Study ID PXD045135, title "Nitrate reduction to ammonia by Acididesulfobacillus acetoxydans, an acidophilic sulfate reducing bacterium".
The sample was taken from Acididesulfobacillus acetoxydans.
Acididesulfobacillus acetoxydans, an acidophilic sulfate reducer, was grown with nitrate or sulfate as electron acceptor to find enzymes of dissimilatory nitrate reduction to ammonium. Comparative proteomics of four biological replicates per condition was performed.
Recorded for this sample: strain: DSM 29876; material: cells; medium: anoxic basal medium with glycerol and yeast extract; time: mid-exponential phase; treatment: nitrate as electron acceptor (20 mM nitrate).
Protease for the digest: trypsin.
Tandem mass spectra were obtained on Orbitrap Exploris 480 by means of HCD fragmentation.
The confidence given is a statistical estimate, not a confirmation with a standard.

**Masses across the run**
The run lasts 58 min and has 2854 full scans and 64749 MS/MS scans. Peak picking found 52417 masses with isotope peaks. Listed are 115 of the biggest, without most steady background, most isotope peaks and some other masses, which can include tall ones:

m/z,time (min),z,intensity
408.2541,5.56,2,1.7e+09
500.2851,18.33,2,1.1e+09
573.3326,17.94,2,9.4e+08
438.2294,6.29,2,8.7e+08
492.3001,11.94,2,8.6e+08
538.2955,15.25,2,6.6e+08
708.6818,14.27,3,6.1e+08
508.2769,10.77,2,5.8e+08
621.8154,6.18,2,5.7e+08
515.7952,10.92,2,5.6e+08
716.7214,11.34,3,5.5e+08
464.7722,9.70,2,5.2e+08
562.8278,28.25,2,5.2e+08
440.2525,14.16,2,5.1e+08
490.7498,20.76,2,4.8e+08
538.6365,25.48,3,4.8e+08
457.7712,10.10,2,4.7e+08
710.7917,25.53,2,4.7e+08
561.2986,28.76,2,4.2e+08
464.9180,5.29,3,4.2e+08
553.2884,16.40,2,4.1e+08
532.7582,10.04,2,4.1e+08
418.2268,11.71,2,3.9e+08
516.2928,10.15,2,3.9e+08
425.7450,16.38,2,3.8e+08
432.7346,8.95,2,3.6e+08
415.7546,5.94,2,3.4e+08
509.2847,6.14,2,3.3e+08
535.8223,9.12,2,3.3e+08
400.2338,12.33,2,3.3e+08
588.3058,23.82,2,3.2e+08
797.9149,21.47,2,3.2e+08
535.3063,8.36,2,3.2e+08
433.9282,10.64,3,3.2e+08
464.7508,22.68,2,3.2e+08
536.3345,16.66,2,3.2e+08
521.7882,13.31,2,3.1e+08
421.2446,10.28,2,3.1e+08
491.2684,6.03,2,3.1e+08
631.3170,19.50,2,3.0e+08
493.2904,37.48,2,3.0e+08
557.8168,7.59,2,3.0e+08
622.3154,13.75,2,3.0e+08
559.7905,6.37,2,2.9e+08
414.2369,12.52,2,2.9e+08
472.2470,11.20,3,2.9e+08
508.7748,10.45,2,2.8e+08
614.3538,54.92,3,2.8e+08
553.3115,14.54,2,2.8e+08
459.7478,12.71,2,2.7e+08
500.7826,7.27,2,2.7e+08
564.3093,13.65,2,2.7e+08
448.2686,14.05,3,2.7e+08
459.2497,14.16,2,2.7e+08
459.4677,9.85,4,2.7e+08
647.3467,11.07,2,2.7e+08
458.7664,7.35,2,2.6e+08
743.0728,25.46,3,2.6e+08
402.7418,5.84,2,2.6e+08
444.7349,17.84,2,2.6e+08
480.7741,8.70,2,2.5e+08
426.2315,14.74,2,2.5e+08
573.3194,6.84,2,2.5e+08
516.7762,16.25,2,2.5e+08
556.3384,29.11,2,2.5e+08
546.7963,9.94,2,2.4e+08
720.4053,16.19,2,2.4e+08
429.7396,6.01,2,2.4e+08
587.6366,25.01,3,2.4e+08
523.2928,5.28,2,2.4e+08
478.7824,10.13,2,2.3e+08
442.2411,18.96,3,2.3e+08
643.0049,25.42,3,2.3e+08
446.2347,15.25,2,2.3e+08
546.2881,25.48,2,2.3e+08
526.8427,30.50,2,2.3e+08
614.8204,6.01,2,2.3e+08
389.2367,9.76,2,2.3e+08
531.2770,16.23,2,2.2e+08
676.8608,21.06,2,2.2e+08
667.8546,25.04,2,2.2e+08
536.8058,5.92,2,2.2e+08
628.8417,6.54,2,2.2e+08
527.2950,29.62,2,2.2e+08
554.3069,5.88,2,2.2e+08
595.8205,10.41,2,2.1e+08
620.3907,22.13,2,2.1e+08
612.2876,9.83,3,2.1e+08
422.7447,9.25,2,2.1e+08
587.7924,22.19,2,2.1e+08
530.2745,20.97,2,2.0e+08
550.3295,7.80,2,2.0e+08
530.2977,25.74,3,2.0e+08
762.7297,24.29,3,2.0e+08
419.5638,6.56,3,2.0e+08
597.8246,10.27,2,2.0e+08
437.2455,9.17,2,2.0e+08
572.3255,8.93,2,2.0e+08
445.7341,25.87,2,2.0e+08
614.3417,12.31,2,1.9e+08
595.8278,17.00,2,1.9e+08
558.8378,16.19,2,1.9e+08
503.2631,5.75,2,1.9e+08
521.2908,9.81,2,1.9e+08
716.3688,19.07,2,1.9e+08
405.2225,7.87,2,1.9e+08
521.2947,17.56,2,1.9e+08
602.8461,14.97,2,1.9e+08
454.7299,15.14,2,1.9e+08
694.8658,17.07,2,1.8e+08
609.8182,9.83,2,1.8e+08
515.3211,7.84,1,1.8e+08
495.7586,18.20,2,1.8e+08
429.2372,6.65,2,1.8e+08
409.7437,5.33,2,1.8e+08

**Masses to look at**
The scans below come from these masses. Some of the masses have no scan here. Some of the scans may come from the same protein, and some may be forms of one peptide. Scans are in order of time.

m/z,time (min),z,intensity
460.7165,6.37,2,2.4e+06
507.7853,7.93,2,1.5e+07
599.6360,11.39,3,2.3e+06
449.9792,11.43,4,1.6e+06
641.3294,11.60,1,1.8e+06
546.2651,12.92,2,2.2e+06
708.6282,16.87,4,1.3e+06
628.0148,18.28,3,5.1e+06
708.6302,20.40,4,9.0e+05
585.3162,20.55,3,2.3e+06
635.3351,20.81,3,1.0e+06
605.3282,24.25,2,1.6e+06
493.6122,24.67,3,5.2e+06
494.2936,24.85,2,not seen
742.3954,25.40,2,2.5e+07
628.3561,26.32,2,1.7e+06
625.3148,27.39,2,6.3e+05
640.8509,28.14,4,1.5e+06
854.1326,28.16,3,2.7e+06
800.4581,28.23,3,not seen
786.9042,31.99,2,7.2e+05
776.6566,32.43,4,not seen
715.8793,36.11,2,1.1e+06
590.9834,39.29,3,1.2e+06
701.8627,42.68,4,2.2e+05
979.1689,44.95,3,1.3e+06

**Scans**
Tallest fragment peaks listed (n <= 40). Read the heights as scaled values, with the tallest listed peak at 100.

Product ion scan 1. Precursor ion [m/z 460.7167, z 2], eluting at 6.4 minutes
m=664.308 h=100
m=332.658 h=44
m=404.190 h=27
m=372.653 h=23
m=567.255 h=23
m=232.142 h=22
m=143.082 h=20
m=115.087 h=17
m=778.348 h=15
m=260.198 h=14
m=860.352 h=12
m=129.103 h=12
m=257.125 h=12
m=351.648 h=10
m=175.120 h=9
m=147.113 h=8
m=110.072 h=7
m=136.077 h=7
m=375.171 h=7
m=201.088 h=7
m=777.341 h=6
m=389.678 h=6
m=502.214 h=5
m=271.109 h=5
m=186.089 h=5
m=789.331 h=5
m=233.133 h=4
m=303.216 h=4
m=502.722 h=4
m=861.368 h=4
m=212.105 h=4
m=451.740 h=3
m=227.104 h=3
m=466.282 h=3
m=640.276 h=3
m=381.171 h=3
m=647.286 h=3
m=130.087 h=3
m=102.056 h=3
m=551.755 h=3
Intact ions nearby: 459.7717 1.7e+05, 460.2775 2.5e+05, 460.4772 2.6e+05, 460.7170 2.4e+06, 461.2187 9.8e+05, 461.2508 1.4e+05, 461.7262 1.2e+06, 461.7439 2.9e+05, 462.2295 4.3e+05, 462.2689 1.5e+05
Assignments: 175.120 (y1), 232.142 (y2), 404.190 (y4), 567.255 (y5), 664.308 (y6), 332.658 (y6 2+), 778.348 (y7), 389.678 (y7 2+), 143.082 (b2), 257.125 (b3), 647.286 (y6-NH3), 381.171 (y7-NH3 2+), 115.087 (a2), 186.089 (internal AN), 212.105 (internal NP), 136.077 (Y immonium)
Peptide candidates:
#1 AANPYGDGR: 99%
Protein: UDP-N-acetylglucosamine 2-epimerase (non-hydrolyzing) (DEACI_0363, A0A8S0XAE5)

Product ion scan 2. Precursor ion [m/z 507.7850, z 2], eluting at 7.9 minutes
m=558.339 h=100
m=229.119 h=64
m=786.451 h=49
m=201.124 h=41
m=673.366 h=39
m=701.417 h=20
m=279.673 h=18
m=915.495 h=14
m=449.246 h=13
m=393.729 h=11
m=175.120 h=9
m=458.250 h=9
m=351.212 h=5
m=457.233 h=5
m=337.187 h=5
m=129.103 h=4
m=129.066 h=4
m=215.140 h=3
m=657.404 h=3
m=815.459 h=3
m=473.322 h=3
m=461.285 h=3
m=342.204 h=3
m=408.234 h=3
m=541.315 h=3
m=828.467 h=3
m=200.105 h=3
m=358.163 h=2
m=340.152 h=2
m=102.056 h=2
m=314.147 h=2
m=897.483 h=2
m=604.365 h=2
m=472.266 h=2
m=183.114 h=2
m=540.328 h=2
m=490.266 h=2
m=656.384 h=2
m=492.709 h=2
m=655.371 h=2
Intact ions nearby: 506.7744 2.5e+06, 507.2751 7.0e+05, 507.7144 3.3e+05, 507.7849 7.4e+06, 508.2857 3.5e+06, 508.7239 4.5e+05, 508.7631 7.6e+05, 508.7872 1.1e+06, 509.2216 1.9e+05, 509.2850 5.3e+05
Assignments: 175.120 (y1), 461.285 (y4), 558.339 (y5), 279.673 (y5 2+), 673.366 (y6), 337.187 (y6 2+), 786.451 (y7), 393.729 (y7 2+), 915.495 (y8), 458.250 (y8 2+), 229.119 (b2), 342.204 (b3), 457.233 (b4), 540.328 (y5-H2O), 541.315 (y5-NH3), 897.483 (y8-H2O), 449.246 (y8-H2O 2+), 201.124 (a2), 340.152 (internal EID-H2O), 358.163 (internal EID), 102.056 (E immonium)
Peptide candidates:
#1 VEIDPTGKR: 99%
Protein: YlxR domain-containing protein (DEACI_1775, A0A8S0X6I2)

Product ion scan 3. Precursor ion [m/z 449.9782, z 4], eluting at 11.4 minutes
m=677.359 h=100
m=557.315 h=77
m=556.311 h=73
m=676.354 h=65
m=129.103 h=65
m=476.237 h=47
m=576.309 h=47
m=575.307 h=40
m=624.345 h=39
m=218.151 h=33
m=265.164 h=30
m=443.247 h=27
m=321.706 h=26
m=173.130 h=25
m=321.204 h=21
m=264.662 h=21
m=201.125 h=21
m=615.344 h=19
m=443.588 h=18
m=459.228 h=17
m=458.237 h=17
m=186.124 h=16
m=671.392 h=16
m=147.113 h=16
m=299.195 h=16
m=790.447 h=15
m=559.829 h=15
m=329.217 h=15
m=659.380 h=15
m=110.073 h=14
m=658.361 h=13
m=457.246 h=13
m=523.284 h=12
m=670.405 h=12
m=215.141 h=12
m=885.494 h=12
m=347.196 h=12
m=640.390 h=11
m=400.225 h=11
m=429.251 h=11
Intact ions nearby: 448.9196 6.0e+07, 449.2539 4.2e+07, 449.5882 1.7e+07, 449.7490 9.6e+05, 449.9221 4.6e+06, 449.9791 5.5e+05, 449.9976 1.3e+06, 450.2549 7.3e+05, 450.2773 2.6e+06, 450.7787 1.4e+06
Assignments: 147.113 (y1), 659.380 (y5), 885.494 (y7), 443.247 (y7 2+), 129.103 (y1-H2O), 400.225 (y3-NH3)
Peptide candidates:
#1 TGDKYSPYPEEINRK: 60%
#2 something else: 40%
Protein: UDP-N-acetylglucosamine 2-epimerase (non-hydrolyzing) (DEACI_0363, A0A8S0XAE5), if the peptide is right

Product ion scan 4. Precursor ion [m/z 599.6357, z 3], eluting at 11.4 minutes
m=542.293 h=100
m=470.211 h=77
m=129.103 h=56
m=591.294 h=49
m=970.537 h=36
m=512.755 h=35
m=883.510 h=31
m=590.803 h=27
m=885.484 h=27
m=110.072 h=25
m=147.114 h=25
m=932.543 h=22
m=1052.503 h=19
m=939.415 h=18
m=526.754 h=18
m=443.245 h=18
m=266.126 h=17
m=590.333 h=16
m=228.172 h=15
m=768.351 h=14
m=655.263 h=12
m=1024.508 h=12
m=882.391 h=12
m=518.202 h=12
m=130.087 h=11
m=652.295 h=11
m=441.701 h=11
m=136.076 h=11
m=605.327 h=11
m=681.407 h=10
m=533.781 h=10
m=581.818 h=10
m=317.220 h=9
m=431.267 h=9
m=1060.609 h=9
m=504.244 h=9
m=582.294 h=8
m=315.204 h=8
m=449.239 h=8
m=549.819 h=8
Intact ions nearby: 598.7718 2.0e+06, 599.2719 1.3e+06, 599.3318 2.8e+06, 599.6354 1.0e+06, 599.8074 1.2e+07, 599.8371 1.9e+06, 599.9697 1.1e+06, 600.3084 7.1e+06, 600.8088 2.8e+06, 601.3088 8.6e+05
Assignments: 147.114 (y1), 885.484 (y7), 443.245 (y7 2+), 652.295 (b6), 129.103 (y1-H2O), 130.087 (y1-NH3), 136.076 (Y immonium)
Peptide candidates:
#1 TGDKYSPYPEEINRK: 60%
#2 something else: 40%
Protein: UDP-N-acetylglucosamine 2-epimerase (non-hydrolyzing) (DEACI_0363, A0A8S0XAE5), if the peptide is right
Likely also present: DMRDHLNGIK [z=2] - 317.220 (y3), 518.202 (b4), 655.263 (b5), 681.407 (y6), 882.391 (b7), 939.415 (b8)

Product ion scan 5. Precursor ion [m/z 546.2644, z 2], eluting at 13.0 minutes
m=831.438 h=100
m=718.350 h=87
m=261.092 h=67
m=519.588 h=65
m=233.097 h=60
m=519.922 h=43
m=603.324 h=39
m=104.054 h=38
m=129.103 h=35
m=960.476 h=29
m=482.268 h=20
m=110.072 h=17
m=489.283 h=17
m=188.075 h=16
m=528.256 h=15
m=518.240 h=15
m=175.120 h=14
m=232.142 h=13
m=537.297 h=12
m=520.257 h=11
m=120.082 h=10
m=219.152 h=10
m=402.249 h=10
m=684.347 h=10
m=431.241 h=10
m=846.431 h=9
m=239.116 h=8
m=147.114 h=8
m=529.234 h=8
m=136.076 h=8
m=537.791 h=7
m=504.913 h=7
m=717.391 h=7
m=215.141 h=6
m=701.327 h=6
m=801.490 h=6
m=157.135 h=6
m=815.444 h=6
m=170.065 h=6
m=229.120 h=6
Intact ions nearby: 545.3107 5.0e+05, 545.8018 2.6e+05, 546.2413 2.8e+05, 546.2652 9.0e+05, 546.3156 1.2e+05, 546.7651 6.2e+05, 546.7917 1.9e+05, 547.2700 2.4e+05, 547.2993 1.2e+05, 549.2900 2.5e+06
Assignments: 175.120 (y1), 232.142 (y2), 402.249 (y4), 489.283 (y5), 603.324 (y6), 718.350 (y7), 831.438 (y8), 960.476 (y9), 261.092 (b2), 701.327 (y7-NH3), 233.097 (a2), 229.120 (internal ID), 104.054 (M immonium)
Peptide candidates:
#1 MEIDNSAVGR: 99%
Protein: Succinate-CoA ligase (ADP-forming) (DEACI_2821, A0A8S0X6C8)

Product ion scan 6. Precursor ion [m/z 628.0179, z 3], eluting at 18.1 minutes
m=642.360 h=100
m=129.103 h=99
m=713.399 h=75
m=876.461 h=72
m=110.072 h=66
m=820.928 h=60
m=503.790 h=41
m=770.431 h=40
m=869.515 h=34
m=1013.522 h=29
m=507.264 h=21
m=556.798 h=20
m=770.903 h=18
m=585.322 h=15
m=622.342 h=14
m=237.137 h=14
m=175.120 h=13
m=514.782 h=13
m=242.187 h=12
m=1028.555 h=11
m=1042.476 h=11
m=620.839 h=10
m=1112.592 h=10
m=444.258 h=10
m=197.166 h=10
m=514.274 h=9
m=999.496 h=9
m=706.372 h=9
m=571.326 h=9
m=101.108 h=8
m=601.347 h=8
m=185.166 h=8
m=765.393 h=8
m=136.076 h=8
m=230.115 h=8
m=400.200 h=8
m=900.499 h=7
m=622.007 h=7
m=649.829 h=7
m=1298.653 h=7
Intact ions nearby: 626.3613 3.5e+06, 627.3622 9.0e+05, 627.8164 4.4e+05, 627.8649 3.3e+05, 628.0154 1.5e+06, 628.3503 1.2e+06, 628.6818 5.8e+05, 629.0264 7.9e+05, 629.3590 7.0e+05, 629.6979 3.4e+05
Assignments: 175.120 (y1), 444.258 (y4), 642.360 (y6), 713.399 (y7), 876.461 (y8), 1013.522 (y9), 507.264 (y9 2+), 1112.592 (y10), 556.798 (y10 2+), 1298.653 (y12), 649.829 (y12 2+), 706.372 (y13 2+), 820.928 (y16 2+), 242.187 (b2), 869.515 (b9), 503.790 (b10 2+), 585.322 (b11 2+), 620.839 (b12 2+), 101.108 (a1), 622.007 (parent-H2O 3+), 622.342 (parent-NH3 3+), 230.115 (internal TGA), 237.137 (internal VH), 400.200 (internal VHY), 110.072 (H immonium), 136.076 (Y immonium)
Peptide candidates:
#1 KLTGALADVHYAPTPTAR: 99%
Protein: UDP-N-acetylglucosamine 2-epimerase (non-hydrolyzing) (DEACI_0363, A0A8S0XAE5)

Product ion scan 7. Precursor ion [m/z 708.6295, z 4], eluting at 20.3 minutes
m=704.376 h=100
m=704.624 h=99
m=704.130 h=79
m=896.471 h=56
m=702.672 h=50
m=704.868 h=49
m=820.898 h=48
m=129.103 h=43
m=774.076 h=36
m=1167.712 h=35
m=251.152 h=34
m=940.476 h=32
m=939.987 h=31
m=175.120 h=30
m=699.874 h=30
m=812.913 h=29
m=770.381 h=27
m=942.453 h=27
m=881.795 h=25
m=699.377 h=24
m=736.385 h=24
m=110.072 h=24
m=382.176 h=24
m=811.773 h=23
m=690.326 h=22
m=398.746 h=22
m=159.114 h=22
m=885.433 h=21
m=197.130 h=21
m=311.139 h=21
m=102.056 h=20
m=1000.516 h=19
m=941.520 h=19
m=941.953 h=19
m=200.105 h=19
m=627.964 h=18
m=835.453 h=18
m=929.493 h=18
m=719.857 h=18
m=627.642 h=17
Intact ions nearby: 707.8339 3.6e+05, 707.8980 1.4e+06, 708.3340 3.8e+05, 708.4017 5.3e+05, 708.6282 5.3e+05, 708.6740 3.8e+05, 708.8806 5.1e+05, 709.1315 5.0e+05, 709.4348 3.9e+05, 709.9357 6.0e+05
Assignments: 175.120 (y1), 896.471 (y15 2+), 939.987 (y16 2+), 736.385 (y19 3+), 774.076 (y20 3+), 811.773 (y21 3+), 835.453 (y22 3+), 200.105 (b2), 311.139 (b3-NH3), 382.176 (b4-NH3), 704.130 (parent-H2O 4+), 704.376 (parent-NH3 4+), 102.056 (E immonium), 110.072 (H immonium), 704.624 (parent-NH3 4+ M+1)
Peptide candidates:
#1 QAQALLAEKSPAEKTQAEDHFLHLR: 90%
Protein: ABC transporter (DEACI_1023, A0A8S0X3U3)

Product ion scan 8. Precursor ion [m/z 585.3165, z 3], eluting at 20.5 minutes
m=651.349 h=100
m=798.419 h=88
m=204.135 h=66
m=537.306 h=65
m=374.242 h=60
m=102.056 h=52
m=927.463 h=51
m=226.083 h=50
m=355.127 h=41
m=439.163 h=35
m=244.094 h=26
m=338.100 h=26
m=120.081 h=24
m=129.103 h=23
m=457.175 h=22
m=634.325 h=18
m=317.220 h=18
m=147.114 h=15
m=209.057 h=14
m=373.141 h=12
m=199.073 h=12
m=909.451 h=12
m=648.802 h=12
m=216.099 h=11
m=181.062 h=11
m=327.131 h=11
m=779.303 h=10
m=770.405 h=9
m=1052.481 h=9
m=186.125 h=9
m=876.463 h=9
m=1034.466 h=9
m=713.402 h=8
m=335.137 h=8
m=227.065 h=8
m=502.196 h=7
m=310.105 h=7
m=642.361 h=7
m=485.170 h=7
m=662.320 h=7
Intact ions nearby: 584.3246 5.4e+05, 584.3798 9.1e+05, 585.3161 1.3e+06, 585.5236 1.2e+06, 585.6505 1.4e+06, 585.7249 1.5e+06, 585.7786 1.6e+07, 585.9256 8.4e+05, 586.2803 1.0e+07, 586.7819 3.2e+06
Relative to scan 6, the neutral mass is about 128.10 Da lighter. The peaks in common include that scan's y6, y7 and y8.
Assignments: 642.361 (y6), 713.402 (y7), 876.463 (y8), 770.405 (y15 2+)
Peptide candidates:
#1 LTGALADVHYAPTPTAR: 85%
#2 something else: 15%
Protein: UDP-N-acetylglucosamine 2-epimerase (non-hydrolyzing) (DEACI_0363, A0A8S0XAE5)
Likely also present: ENEFNYGLGK [z=2] - 147.114 (y1), 204.135 (y2), 244.094 (b2), 317.220 (y3), 374.242 (y4), 537.306 (y5), 651.349 (y6), 798.419 (y7), 927.463 (y8)

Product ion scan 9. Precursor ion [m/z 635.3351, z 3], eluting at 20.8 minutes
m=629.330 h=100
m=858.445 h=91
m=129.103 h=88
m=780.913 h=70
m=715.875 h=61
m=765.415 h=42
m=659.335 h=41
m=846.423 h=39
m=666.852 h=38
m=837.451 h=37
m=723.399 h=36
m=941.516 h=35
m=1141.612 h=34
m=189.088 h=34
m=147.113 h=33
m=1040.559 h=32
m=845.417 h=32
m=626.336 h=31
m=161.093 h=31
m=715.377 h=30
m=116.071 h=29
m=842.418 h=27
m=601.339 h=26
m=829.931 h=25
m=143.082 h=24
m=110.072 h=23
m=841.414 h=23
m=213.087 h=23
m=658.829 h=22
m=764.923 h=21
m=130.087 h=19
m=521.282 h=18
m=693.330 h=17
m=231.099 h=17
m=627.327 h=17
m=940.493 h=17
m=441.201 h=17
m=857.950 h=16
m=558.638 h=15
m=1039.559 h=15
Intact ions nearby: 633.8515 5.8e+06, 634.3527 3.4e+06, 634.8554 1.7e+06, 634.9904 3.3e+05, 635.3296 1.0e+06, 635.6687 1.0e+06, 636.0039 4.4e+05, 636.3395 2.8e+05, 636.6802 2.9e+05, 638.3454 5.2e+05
Assignments: 147.113 (y1), 601.339 (y10 2+), 666.852 (y11 2+), 723.399 (y12 2+), 780.913 (y13 2+), 837.451 (y14 2+), 558.638 (y14 3+), 231.099 (b2), 129.103 (y1-H2O), 130.087 (y1-NH3), 213.087 (b2-H2O), 441.201 (b4-H2O), 629.330 (parent-H2O 3+)
Peptide candidates:
#1 ETIDLMKEEGLRDQVK: 90%
Protein: Cobalamin (Vitamin B12)-binding domain protein (DEACI_1616, A0A8S0Y0S6)

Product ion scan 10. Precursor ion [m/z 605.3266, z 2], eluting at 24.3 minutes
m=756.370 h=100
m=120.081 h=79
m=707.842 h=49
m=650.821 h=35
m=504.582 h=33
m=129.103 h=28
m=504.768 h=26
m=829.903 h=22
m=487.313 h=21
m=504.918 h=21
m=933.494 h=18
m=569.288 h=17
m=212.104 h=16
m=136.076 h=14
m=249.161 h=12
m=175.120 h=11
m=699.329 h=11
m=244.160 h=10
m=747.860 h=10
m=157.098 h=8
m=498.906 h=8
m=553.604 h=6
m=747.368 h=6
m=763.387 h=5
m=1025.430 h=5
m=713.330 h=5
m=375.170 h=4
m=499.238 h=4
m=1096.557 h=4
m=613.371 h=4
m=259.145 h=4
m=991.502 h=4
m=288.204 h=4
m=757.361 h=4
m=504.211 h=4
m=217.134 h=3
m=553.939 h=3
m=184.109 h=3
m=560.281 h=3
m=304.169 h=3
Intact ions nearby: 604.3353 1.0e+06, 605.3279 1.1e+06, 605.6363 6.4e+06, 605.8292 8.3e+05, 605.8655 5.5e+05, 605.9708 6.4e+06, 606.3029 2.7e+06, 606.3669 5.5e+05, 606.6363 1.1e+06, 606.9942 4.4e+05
Assignments: 763.387 (y7), 933.494 (y9), 1096.557 (y10), 129.103 (y1-H2O), 259.145 (b2-H2O), 249.161 (a2), 136.076 (Y immonium)
Peptide candidates:
#1 LYGLDEVTATK: 90%
Protein: ABC transporter (DEACI_1023, A0A8S0X3U3)

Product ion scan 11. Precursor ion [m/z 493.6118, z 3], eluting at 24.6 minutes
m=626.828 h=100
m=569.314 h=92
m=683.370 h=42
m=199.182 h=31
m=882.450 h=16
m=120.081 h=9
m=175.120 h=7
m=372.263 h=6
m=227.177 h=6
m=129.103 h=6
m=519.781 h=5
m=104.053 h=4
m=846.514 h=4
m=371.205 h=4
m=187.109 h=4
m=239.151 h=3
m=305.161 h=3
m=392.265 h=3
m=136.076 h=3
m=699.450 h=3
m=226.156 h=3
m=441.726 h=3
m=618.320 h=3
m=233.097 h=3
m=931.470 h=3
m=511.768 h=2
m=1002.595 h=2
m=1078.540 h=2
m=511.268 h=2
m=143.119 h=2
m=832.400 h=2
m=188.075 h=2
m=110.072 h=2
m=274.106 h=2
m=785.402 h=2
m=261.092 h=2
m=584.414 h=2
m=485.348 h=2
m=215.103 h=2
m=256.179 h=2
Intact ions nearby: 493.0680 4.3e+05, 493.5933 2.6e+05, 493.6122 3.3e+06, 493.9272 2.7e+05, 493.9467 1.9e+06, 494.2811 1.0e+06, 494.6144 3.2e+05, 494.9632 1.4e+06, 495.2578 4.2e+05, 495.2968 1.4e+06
Assignments: 175.120 (y1), 785.402 (y7), 882.450 (y8), 441.726 (y8 2+), 519.781 (y9 2+), 569.314 (y10 2+), 626.828 (y11 2+), 683.370 (y12 2+), 227.177 (b2), 305.161 (y2-NH3), 511.268 (y9-NH3 2+), 618.320 (y11-NH3 2+), 199.182 (a2), 187.109 (internal DV-CO), 215.103 (internal DV), 256.179 (internal VR), 371.205 (internal DVR), 120.081 (F immonium), 136.076 (Y immonium), 511.768 (y9-NH3 2+ M+1)
Peptide candidates:
#1 LLDVRPSGGYVFR: 99%
Protein: Amidohydrolase family (DEACI_0287, A0A8S0Y4I6)
Likely also present: MESEGVFDVLPKK [z=3] - 261.092 (b2), 372.263 (y3), 485.348 (y4), 584.414 (y5), 846.514 (y7)

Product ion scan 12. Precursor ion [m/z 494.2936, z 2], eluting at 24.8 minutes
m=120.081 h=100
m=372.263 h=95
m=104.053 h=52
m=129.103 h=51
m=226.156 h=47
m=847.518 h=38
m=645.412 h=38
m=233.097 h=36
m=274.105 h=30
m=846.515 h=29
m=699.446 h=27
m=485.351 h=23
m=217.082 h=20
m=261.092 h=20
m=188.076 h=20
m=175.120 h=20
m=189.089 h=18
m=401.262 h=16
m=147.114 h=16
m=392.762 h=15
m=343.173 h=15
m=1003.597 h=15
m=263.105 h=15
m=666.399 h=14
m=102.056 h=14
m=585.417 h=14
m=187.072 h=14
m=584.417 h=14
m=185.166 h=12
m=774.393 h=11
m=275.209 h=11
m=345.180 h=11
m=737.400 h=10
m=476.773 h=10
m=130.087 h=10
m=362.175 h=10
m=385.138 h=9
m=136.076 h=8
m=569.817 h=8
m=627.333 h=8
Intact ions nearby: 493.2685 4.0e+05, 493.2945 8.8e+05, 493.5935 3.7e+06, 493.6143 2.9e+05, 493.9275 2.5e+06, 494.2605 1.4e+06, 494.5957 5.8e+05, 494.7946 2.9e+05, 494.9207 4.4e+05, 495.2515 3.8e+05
Assignments: 175.120 (y1), 645.412 (y5), 401.262 (y6 2+), 187.072 (b2), 343.173 (b3), 666.399 (b6), 102.056 (E immonium), 120.081 (F immonium)
Peptide candidates:
#1 GERPLLFR: 95%
Protein: Hydrolase, NUDIX (DEACI_0684, A0A8S0Y1W9)

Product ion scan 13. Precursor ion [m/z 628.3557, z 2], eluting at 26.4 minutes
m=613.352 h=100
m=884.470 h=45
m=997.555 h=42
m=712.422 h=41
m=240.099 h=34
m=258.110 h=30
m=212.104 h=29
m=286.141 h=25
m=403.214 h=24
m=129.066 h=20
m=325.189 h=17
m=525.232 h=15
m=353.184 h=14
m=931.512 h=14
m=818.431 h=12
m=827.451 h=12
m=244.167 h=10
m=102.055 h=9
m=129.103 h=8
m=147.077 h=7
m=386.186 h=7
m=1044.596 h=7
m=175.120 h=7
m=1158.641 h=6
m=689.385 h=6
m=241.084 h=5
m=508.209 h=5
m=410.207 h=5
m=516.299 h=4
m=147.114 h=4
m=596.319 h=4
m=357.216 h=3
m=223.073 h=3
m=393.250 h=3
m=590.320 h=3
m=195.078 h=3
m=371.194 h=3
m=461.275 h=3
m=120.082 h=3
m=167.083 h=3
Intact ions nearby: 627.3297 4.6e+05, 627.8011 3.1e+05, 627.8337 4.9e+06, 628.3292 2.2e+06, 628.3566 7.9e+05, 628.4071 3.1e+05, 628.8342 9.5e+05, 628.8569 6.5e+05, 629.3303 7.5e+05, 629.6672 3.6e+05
Assignments: 147.114 (y1), 461.275 (y4), 590.320 (y5), 689.385 (y6), 818.431 (y7), 931.512 (y8), 1044.596 (y9), 1158.641 (y10), 212.104 (b2), 325.189 (b3), 129.103 (y1-H2O), 195.078 (b2-NH3), 102.055 (E immonium)
Peptide candidates:
#1 PNILEVENLSK: 99%
Protein: ABC transporter (DEACI_3480, A0A8S0WA09)
Likely also present: EQLGDVPLPMR [z=2] - 175.120 (y1), 258.110 (b2), 371.194 (b3), 403.214 (y3), 516.299 (y4), 613.352 (y5), 712.422 (y6), 827.451 (y7), 884.470 (y8), 997.555 (y9)

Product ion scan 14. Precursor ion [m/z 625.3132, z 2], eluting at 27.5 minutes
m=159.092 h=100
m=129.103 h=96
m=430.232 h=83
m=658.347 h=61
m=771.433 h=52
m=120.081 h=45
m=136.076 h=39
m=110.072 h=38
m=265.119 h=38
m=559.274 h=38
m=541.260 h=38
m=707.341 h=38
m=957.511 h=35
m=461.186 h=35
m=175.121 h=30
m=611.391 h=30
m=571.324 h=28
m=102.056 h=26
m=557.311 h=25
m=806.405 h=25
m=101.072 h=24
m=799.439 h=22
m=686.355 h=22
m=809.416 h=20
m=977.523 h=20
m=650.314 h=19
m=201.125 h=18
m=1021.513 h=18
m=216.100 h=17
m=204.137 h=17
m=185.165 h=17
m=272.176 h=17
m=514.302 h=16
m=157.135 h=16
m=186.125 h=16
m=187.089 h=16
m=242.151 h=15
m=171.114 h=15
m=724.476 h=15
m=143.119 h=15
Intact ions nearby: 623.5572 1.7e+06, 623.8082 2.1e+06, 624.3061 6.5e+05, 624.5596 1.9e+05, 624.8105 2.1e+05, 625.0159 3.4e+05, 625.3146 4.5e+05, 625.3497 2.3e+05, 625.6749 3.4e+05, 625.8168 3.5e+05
Assignments: 204.137 (y2), 430.232 (y4), 559.274 (y5), 658.347 (y6), 771.433 (y7), 957.511 (y8), 129.103 (y1-H2O), 186.125 (y2-H2O), 541.260 (y5-H2O), 461.186 (b3-H2O), 102.056 (a1), 265.119 (a2), 136.076 (Y immonium), 159.092 (W immonium)
Peptide candidates:
#1 EYWLVEPEGK: 99%
Protein: Endonuclease, Uma2 (Restriction endonuclease fold) (DEACI_0121, A0A8S0Y1I0)

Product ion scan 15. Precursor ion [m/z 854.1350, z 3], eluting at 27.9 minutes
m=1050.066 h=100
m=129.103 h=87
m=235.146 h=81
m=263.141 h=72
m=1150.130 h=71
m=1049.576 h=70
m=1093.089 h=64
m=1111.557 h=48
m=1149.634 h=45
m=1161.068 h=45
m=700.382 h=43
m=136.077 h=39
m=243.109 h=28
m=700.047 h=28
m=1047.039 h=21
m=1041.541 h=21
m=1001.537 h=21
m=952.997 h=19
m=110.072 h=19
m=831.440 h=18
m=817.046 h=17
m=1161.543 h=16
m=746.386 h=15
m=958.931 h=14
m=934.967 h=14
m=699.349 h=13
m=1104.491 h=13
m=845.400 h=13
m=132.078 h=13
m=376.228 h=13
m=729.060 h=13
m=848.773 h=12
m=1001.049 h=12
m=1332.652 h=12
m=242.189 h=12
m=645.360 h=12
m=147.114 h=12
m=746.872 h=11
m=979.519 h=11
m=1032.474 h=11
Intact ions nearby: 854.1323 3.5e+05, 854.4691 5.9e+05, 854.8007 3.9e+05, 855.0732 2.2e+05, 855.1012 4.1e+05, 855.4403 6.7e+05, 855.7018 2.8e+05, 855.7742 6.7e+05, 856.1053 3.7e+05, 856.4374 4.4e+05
Assignments: 147.114 (y1), 645.360 (y6), 831.440 (y7), 1001.049 (y18 2+), 1049.576 (y19 2+), 1093.089 (y20 2+), 729.060 (y20 3+), 1149.634 (y21 2+), 263.141 (b2), 376.228 (b3), 129.103 (y1-H2O), 700.382 (b13-NH3 2+), 235.146 (a2), 110.072 (H immonium), 136.077 (Y immonium), 1150.130 (y21 2+ M+1)
Peptide candidates:
#1 YVISPPLRPAGHQEALWQGLEAK: 90%
Protein: Amidohydrolase family (DEACI_0287, A0A8S0Y4I6)

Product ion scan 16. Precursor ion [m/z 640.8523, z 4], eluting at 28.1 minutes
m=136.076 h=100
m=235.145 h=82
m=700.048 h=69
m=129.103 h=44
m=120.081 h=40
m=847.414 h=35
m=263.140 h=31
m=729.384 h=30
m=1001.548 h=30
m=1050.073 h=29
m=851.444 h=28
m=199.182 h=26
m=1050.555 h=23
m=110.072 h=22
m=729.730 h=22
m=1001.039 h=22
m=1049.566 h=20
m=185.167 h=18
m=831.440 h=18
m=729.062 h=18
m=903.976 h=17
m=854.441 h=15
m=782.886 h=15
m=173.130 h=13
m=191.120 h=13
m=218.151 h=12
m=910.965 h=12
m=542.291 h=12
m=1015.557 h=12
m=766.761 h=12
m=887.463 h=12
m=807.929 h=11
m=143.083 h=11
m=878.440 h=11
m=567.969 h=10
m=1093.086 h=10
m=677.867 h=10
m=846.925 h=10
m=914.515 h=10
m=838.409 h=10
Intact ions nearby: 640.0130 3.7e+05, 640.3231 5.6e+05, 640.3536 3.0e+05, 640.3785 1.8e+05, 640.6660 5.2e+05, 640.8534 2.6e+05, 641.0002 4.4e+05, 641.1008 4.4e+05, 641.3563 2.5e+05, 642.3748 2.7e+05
Same neutral mass as scan 15, in a different charge state and at about the same time. Shared peaks include that scan's b2, y7, y18 2+, y19 2+, y20 2+ and y20 3+.
Assignments: 218.151 (y2), 831.440 (y7), 1015.557 (y9), 1001.039 (y18 2+), 1049.566 (y19 2+), 700.048 (y19 3+), 1093.086 (y20 2+), 729.062 (y20 3+), 766.761 (y21 3+), 263.140 (b2), 129.103 (y1-H2O), 887.463 (y16-NH3 2+), 235.145 (a2), 110.072 (H immonium), 136.076 (Y immonium), 1001.548 (y18 2+ M+1), 1050.073 (y19 2+ M+1)
Peptide candidates:
#1 YVISPPLRPAGHQEALWQGLEAK: 90%
Protein: Amidohydrolase family (DEACI_0287, A0A8S0Y4I6)

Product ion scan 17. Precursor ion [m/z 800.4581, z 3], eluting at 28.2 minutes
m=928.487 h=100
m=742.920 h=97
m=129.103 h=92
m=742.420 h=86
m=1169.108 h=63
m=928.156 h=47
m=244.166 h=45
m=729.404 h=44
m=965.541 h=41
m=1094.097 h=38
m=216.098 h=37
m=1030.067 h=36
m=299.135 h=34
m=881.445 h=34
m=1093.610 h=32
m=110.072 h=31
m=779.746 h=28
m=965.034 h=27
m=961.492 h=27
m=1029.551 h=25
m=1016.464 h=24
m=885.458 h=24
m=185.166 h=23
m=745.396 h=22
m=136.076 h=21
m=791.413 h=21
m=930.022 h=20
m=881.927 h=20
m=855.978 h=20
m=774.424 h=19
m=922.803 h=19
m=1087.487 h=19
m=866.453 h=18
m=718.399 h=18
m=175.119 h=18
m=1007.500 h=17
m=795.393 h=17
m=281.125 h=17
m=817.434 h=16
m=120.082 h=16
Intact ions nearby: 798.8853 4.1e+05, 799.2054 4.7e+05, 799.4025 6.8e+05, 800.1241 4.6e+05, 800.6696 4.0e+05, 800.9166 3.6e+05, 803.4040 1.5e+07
Assignments: none made
Peptide candidates: unknown

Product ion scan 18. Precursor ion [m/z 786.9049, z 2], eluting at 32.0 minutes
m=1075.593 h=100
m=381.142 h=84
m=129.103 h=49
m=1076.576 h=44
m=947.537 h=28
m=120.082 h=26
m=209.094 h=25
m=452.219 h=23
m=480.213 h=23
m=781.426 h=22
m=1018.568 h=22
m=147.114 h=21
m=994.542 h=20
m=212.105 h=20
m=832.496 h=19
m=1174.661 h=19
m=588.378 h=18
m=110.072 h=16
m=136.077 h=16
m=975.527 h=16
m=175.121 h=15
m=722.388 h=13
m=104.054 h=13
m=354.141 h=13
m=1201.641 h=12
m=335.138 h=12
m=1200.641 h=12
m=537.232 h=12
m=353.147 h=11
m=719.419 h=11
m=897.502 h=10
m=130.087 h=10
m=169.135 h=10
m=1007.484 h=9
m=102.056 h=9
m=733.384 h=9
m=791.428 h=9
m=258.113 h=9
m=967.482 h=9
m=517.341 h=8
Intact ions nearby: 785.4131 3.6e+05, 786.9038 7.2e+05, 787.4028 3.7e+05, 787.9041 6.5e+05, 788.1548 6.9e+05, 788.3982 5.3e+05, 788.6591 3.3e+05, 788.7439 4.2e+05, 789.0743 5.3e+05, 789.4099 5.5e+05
Assignments: 147.114 (y1), 517.341 (y5), 588.378 (y6), 719.419 (y7), 947.537 (y9), 1018.568 (y10), 1075.593 (y11), 1174.661 (y12), 722.388 (y15 2+), 129.103 (y1-H2O), 130.087 (y1-NH3), 209.094 (b2-H2O), 381.142 (b4-H2O), 480.213 (b5-H2O), 537.232 (b6-H2O), 102.056 (a1), 104.054 (M immonium)
Peptide candidates:
#1 EPGDVGADLMAGSLIK: 99%
Protein: Cystathionine beta-lyase protein involved in aluminum resistance (DEACI_2612, A0A8S0WZG9)

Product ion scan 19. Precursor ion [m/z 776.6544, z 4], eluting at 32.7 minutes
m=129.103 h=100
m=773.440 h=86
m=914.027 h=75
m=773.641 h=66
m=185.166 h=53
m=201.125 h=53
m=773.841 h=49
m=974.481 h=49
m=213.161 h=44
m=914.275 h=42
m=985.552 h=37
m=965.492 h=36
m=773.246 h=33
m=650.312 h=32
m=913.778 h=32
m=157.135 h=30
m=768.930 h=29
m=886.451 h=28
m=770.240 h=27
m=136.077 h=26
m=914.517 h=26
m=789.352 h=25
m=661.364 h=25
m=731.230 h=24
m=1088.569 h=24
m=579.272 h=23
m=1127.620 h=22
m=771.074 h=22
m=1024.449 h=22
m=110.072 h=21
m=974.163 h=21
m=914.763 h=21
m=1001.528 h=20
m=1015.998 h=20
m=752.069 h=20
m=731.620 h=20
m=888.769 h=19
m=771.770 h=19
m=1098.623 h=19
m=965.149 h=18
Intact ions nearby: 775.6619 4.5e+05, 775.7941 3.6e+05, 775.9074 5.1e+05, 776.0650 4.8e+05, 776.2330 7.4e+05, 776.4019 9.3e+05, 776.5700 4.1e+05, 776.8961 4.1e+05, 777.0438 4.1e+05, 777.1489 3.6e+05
Assignments: none made
Peptide candidates: no peptide assigned

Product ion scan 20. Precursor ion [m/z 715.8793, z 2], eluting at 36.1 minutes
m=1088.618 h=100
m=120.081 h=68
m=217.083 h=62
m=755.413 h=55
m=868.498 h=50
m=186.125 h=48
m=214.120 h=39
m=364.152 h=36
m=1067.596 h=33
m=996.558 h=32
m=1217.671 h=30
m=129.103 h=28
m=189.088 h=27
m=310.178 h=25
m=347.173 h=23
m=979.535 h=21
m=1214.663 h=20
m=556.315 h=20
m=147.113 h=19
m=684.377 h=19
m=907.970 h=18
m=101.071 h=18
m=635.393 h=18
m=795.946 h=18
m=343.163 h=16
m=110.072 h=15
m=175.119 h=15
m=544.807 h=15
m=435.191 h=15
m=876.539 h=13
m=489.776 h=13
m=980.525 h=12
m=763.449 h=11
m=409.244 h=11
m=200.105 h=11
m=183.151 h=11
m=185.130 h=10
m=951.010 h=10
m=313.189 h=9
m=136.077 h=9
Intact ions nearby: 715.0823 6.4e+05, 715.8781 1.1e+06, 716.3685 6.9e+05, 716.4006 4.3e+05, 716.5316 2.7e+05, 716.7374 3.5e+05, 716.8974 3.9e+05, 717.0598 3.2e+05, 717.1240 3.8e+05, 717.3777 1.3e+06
Assignments: 147.113 (y1), 310.178 (y2), 409.244 (y3), 556.315 (y4), 684.377 (y5), 755.413 (y6), 868.498 (y7), 996.558 (y8), 1067.596 (y9), 1214.663 (y10), 217.083 (b2), 364.152 (b3), 435.191 (b4), 129.103 (y1-H2O), 979.535 (y8-NH3), 189.088 (a2), 185.130 (internal LA), 200.105 (internal AQ), 313.189 (internal AQL), 347.173 (internal FAQ), 101.071 (Q immonium), 120.081 (F immonium), 136.077 (Y immonium)
Peptide candidates:
#1 SEFAQLAQFVYK: 90%
Protein: Cobalamin (Vitamin B12)-binding domain protein (DEACI_1616, A0A8S0Y0S6)
Likely also present: NVEPDLQSIFLR [z=2] - 175.119 (y1), 214.120 (b2), 343.163 (b3), 635.393 (y5), 763.449 (y6), 876.539 (y7), 1088.618 (y9)

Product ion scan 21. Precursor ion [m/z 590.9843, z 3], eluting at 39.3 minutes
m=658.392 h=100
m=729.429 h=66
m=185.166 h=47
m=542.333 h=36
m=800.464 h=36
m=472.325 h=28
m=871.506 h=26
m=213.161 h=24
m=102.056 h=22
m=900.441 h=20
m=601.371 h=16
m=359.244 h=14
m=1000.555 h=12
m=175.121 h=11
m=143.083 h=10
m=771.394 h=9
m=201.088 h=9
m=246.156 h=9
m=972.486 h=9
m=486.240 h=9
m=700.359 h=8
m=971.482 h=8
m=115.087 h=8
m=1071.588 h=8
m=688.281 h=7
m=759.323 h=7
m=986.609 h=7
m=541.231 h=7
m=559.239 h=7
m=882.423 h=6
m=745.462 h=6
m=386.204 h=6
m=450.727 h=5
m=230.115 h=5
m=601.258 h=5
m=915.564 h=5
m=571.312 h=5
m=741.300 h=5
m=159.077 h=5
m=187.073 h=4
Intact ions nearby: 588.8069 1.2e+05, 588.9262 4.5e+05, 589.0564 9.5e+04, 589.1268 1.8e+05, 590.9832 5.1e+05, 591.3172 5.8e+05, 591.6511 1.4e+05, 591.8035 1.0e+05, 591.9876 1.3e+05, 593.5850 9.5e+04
Assignments: 175.121 (y1), 246.156 (y2), 359.244 (y3), 472.325 (y4), 601.371 (y5), 658.392 (y6), 729.429 (y7), 800.464 (y8), 871.506 (y9), 1000.555 (y10), 1071.588 (y11), 213.161 (b2), 571.312 (b6), 700.359 (b7), 771.394 (b8), 900.441 (b9), 971.482 (b10), 882.423 (b9-H2O), 185.166 (a2), 115.087 (internal AA-CO), 143.083 (internal AA), 159.077 (internal SA), 187.073 (internal GE), 201.088 (internal AE), 230.115 (internal SAA), 102.056 (E immonium), 972.486 (b10 M+1)
Peptide candidates:
#1 LVSAAEEAEAAAGEILAR: 99%
Protein: Succinate-CoA ligase (ADP-forming) (DEACI_2821, A0A8S0X6C8)

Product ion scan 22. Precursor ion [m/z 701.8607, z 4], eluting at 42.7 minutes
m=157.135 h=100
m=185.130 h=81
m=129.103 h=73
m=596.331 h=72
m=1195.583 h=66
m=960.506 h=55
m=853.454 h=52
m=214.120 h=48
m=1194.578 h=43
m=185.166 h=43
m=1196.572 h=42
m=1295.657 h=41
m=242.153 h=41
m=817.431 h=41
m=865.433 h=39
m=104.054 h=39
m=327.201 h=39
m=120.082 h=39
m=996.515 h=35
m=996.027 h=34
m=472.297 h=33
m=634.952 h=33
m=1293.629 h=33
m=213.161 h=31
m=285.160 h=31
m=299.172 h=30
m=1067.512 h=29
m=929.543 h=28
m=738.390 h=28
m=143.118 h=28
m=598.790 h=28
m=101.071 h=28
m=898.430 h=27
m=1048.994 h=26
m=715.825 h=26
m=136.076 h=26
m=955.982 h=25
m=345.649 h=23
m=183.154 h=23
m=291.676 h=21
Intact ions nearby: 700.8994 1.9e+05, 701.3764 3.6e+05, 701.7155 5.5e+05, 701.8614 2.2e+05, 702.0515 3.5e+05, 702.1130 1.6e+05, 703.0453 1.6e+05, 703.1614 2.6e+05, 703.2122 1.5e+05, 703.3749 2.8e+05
Assignments: none made
Peptide candidates: unknown

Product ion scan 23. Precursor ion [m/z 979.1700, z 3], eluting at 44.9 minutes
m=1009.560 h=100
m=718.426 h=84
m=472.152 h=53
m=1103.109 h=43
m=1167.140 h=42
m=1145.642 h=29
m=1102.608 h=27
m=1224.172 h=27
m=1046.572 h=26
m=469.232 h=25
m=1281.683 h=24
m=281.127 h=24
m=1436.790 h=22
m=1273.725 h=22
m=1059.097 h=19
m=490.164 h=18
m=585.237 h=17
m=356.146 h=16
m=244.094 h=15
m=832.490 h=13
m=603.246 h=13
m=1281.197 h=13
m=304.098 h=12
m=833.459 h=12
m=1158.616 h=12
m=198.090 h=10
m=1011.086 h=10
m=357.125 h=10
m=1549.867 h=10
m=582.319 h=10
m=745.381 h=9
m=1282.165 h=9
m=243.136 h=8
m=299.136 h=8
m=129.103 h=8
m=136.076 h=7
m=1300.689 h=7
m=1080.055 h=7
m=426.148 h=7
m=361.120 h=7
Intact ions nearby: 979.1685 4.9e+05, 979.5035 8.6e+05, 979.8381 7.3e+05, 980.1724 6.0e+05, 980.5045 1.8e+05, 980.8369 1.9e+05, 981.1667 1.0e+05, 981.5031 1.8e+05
Assignments: 718.426 (y6), 833.459 (y7), 1046.572 (y9), 1145.642 (y10), 1273.725 (y11), 1436.790 (y12), 1549.867 (y13), 1009.560 (y17 2+), 1059.097 (y18 2+), 1102.608 (y19 2+), 1167.140 (y20 2+), 1281.197 (y22 2+), 244.094 (b3), 490.164 (b5), 603.246 (b6), 1158.616 (y20-NH3 2+), 357.125 (b4-H2O), 472.152 (b5-H2O), 585.237 (b6-H2O), 243.136 (internal IE), 304.098 (internal GMD), 356.146 (internal PEE), 361.120 (internal GGMD), 469.232 (internal PEEL), 582.319 (internal PEELI), 745.381 (internal PEELIY), 136.076 (Y immonium), 1103.109 (y19 2+ M+1)
Peptide candidates:
#1 EGGMDIESVPEELIYKVNVDPIYGLR: 99%
Protein: Succinate-CoA ligase (ADP-forming) (DEACI_2821, A0A8S0X6C8)

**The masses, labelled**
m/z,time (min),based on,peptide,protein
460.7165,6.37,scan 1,AANPYGDGR,UDP-N-acetylglucosamine 2-epimerase (non-hydrolyzing) (A0A8S0XAE5)
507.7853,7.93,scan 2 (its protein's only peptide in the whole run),VEIDPTGKR,YlxR domain-containing protein (A0A8S0X6I2) (rests on one peptide)
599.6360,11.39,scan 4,TGDKYSPYPEEINRK (uncertain),"UDP-N-acetylglucosamine 2-epimerase (non-hydrolyzing) (A0A8S0XAE5), if the peptide is right"
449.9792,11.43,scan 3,TGDKYSPYPEEINRK (uncertain),"UDP-N-acetylglucosamine 2-epimerase (non-hydrolyzing) (A0A8S0XAE5), if the peptide is right"
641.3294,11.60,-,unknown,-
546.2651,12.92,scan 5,MEIDNSAVGR,Succinate-CoA ligase (ADP-forming) (A0A8S0X6C8)
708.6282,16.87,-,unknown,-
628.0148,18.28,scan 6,KLTGALADVHYAPTPTAR,UDP-N-acetylglucosamine 2-epimerase (non-hydrolyzing) (A0A8S0XAE5)
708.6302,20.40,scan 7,QAQALLAEKSPAEKTQAEDHFLHLR,ABC transporter (A0A8S0X3U3)
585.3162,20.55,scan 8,LTGALADVHYAPTPTAR,UDP-N-acetylglucosamine 2-epimerase (non-hydrolyzing) (A0A8S0XAE5)
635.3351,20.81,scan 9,ETIDLMKEEGLRDQVK,Cobalamin (Vitamin B12)-binding domain protein (A0A8S0Y0S6)
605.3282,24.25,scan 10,LYGLDEVTATK,ABC transporter (A0A8S0X3U3)
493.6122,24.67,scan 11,LLDVRPSGGYVFR,Amidohydrolase family (A0A8S0Y4I6)
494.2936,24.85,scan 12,GERPLLFR,"Hydrolase, NUDIX (A0A8S0Y1W9)"
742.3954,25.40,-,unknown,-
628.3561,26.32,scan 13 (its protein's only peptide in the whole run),PNILEVENLSK,ABC transporter (A0A8S0WA09) (rests on one peptide)
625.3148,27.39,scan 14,EYWLVEPEGK,"Endonuclease, Uma2 (Restriction endonuclease fold) (A0A8S0Y1I0)"
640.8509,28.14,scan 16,YVISPPLRPAGHQEALWQGLEAK,Amidohydrolase family (A0A8S0Y4I6)
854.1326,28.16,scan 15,YVISPPLRPAGHQEALWQGLEAK,Amidohydrolase family (A0A8S0Y4I6)
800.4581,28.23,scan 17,unknown,-
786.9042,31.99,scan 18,EPGDVGADLMAGSLIK,Cystathionine beta-lyase protein involved in aluminum resistance (A0A8S0WZG9)
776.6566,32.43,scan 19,unknown,-
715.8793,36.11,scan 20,SEFAQLAQFVYK,Cobalamin (Vitamin B12)-binding domain protein (A0A8S0Y0S6)
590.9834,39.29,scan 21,LVSAAEEAEAAAGEILAR,Succinate-CoA ligase (ADP-forming) (A0A8S0X6C8)
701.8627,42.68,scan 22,unknown,-
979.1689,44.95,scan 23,EGGMDIESVPEELIYKVNVDPIYGLR,Succinate-CoA ligase (ADP-forming) (A0A8S0X6C8)

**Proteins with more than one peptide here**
- Scans 1, 6 and 8: 3 peptides of UDP-N-acetylglucosamine 2-epimerase (non-hydrolyzing) (DEACI_0363, A0A8S0XAE5). These scans cover residues 140-157 and 353-361 of its 381 residues. Scans 3 and 4 may belong here too.
- Scans 5, 21 and 23: 3 peptides of Succinate-CoA ligase (ADP-forming) (DEACI_2821, A0A8S0X6C8). These scans cover residues 62-79, 123-148 and 208-217 of its 425 residues.
- Scans 7 and 10: 2 peptides of ABC transporter (DEACI_1023, A0A8S0X3U3). These scans cover residues 113-123 and 252-276 of its 327 residues.
- Scans 9 and 20: 2 peptides of Cobalamin (Vitamin B12)-binding domain protein (DEACI_1616, A0A8S0Y0S6). These scans cover residues 2-13 and 158-173 of its 210 residues.
- Scans 11, 15 and 16: 2 peptides of Amidohydrolase family (DEACI_0287, A0A8S0Y4I6). These scans cover residues 285-307 and 443-455 of its 469 residues.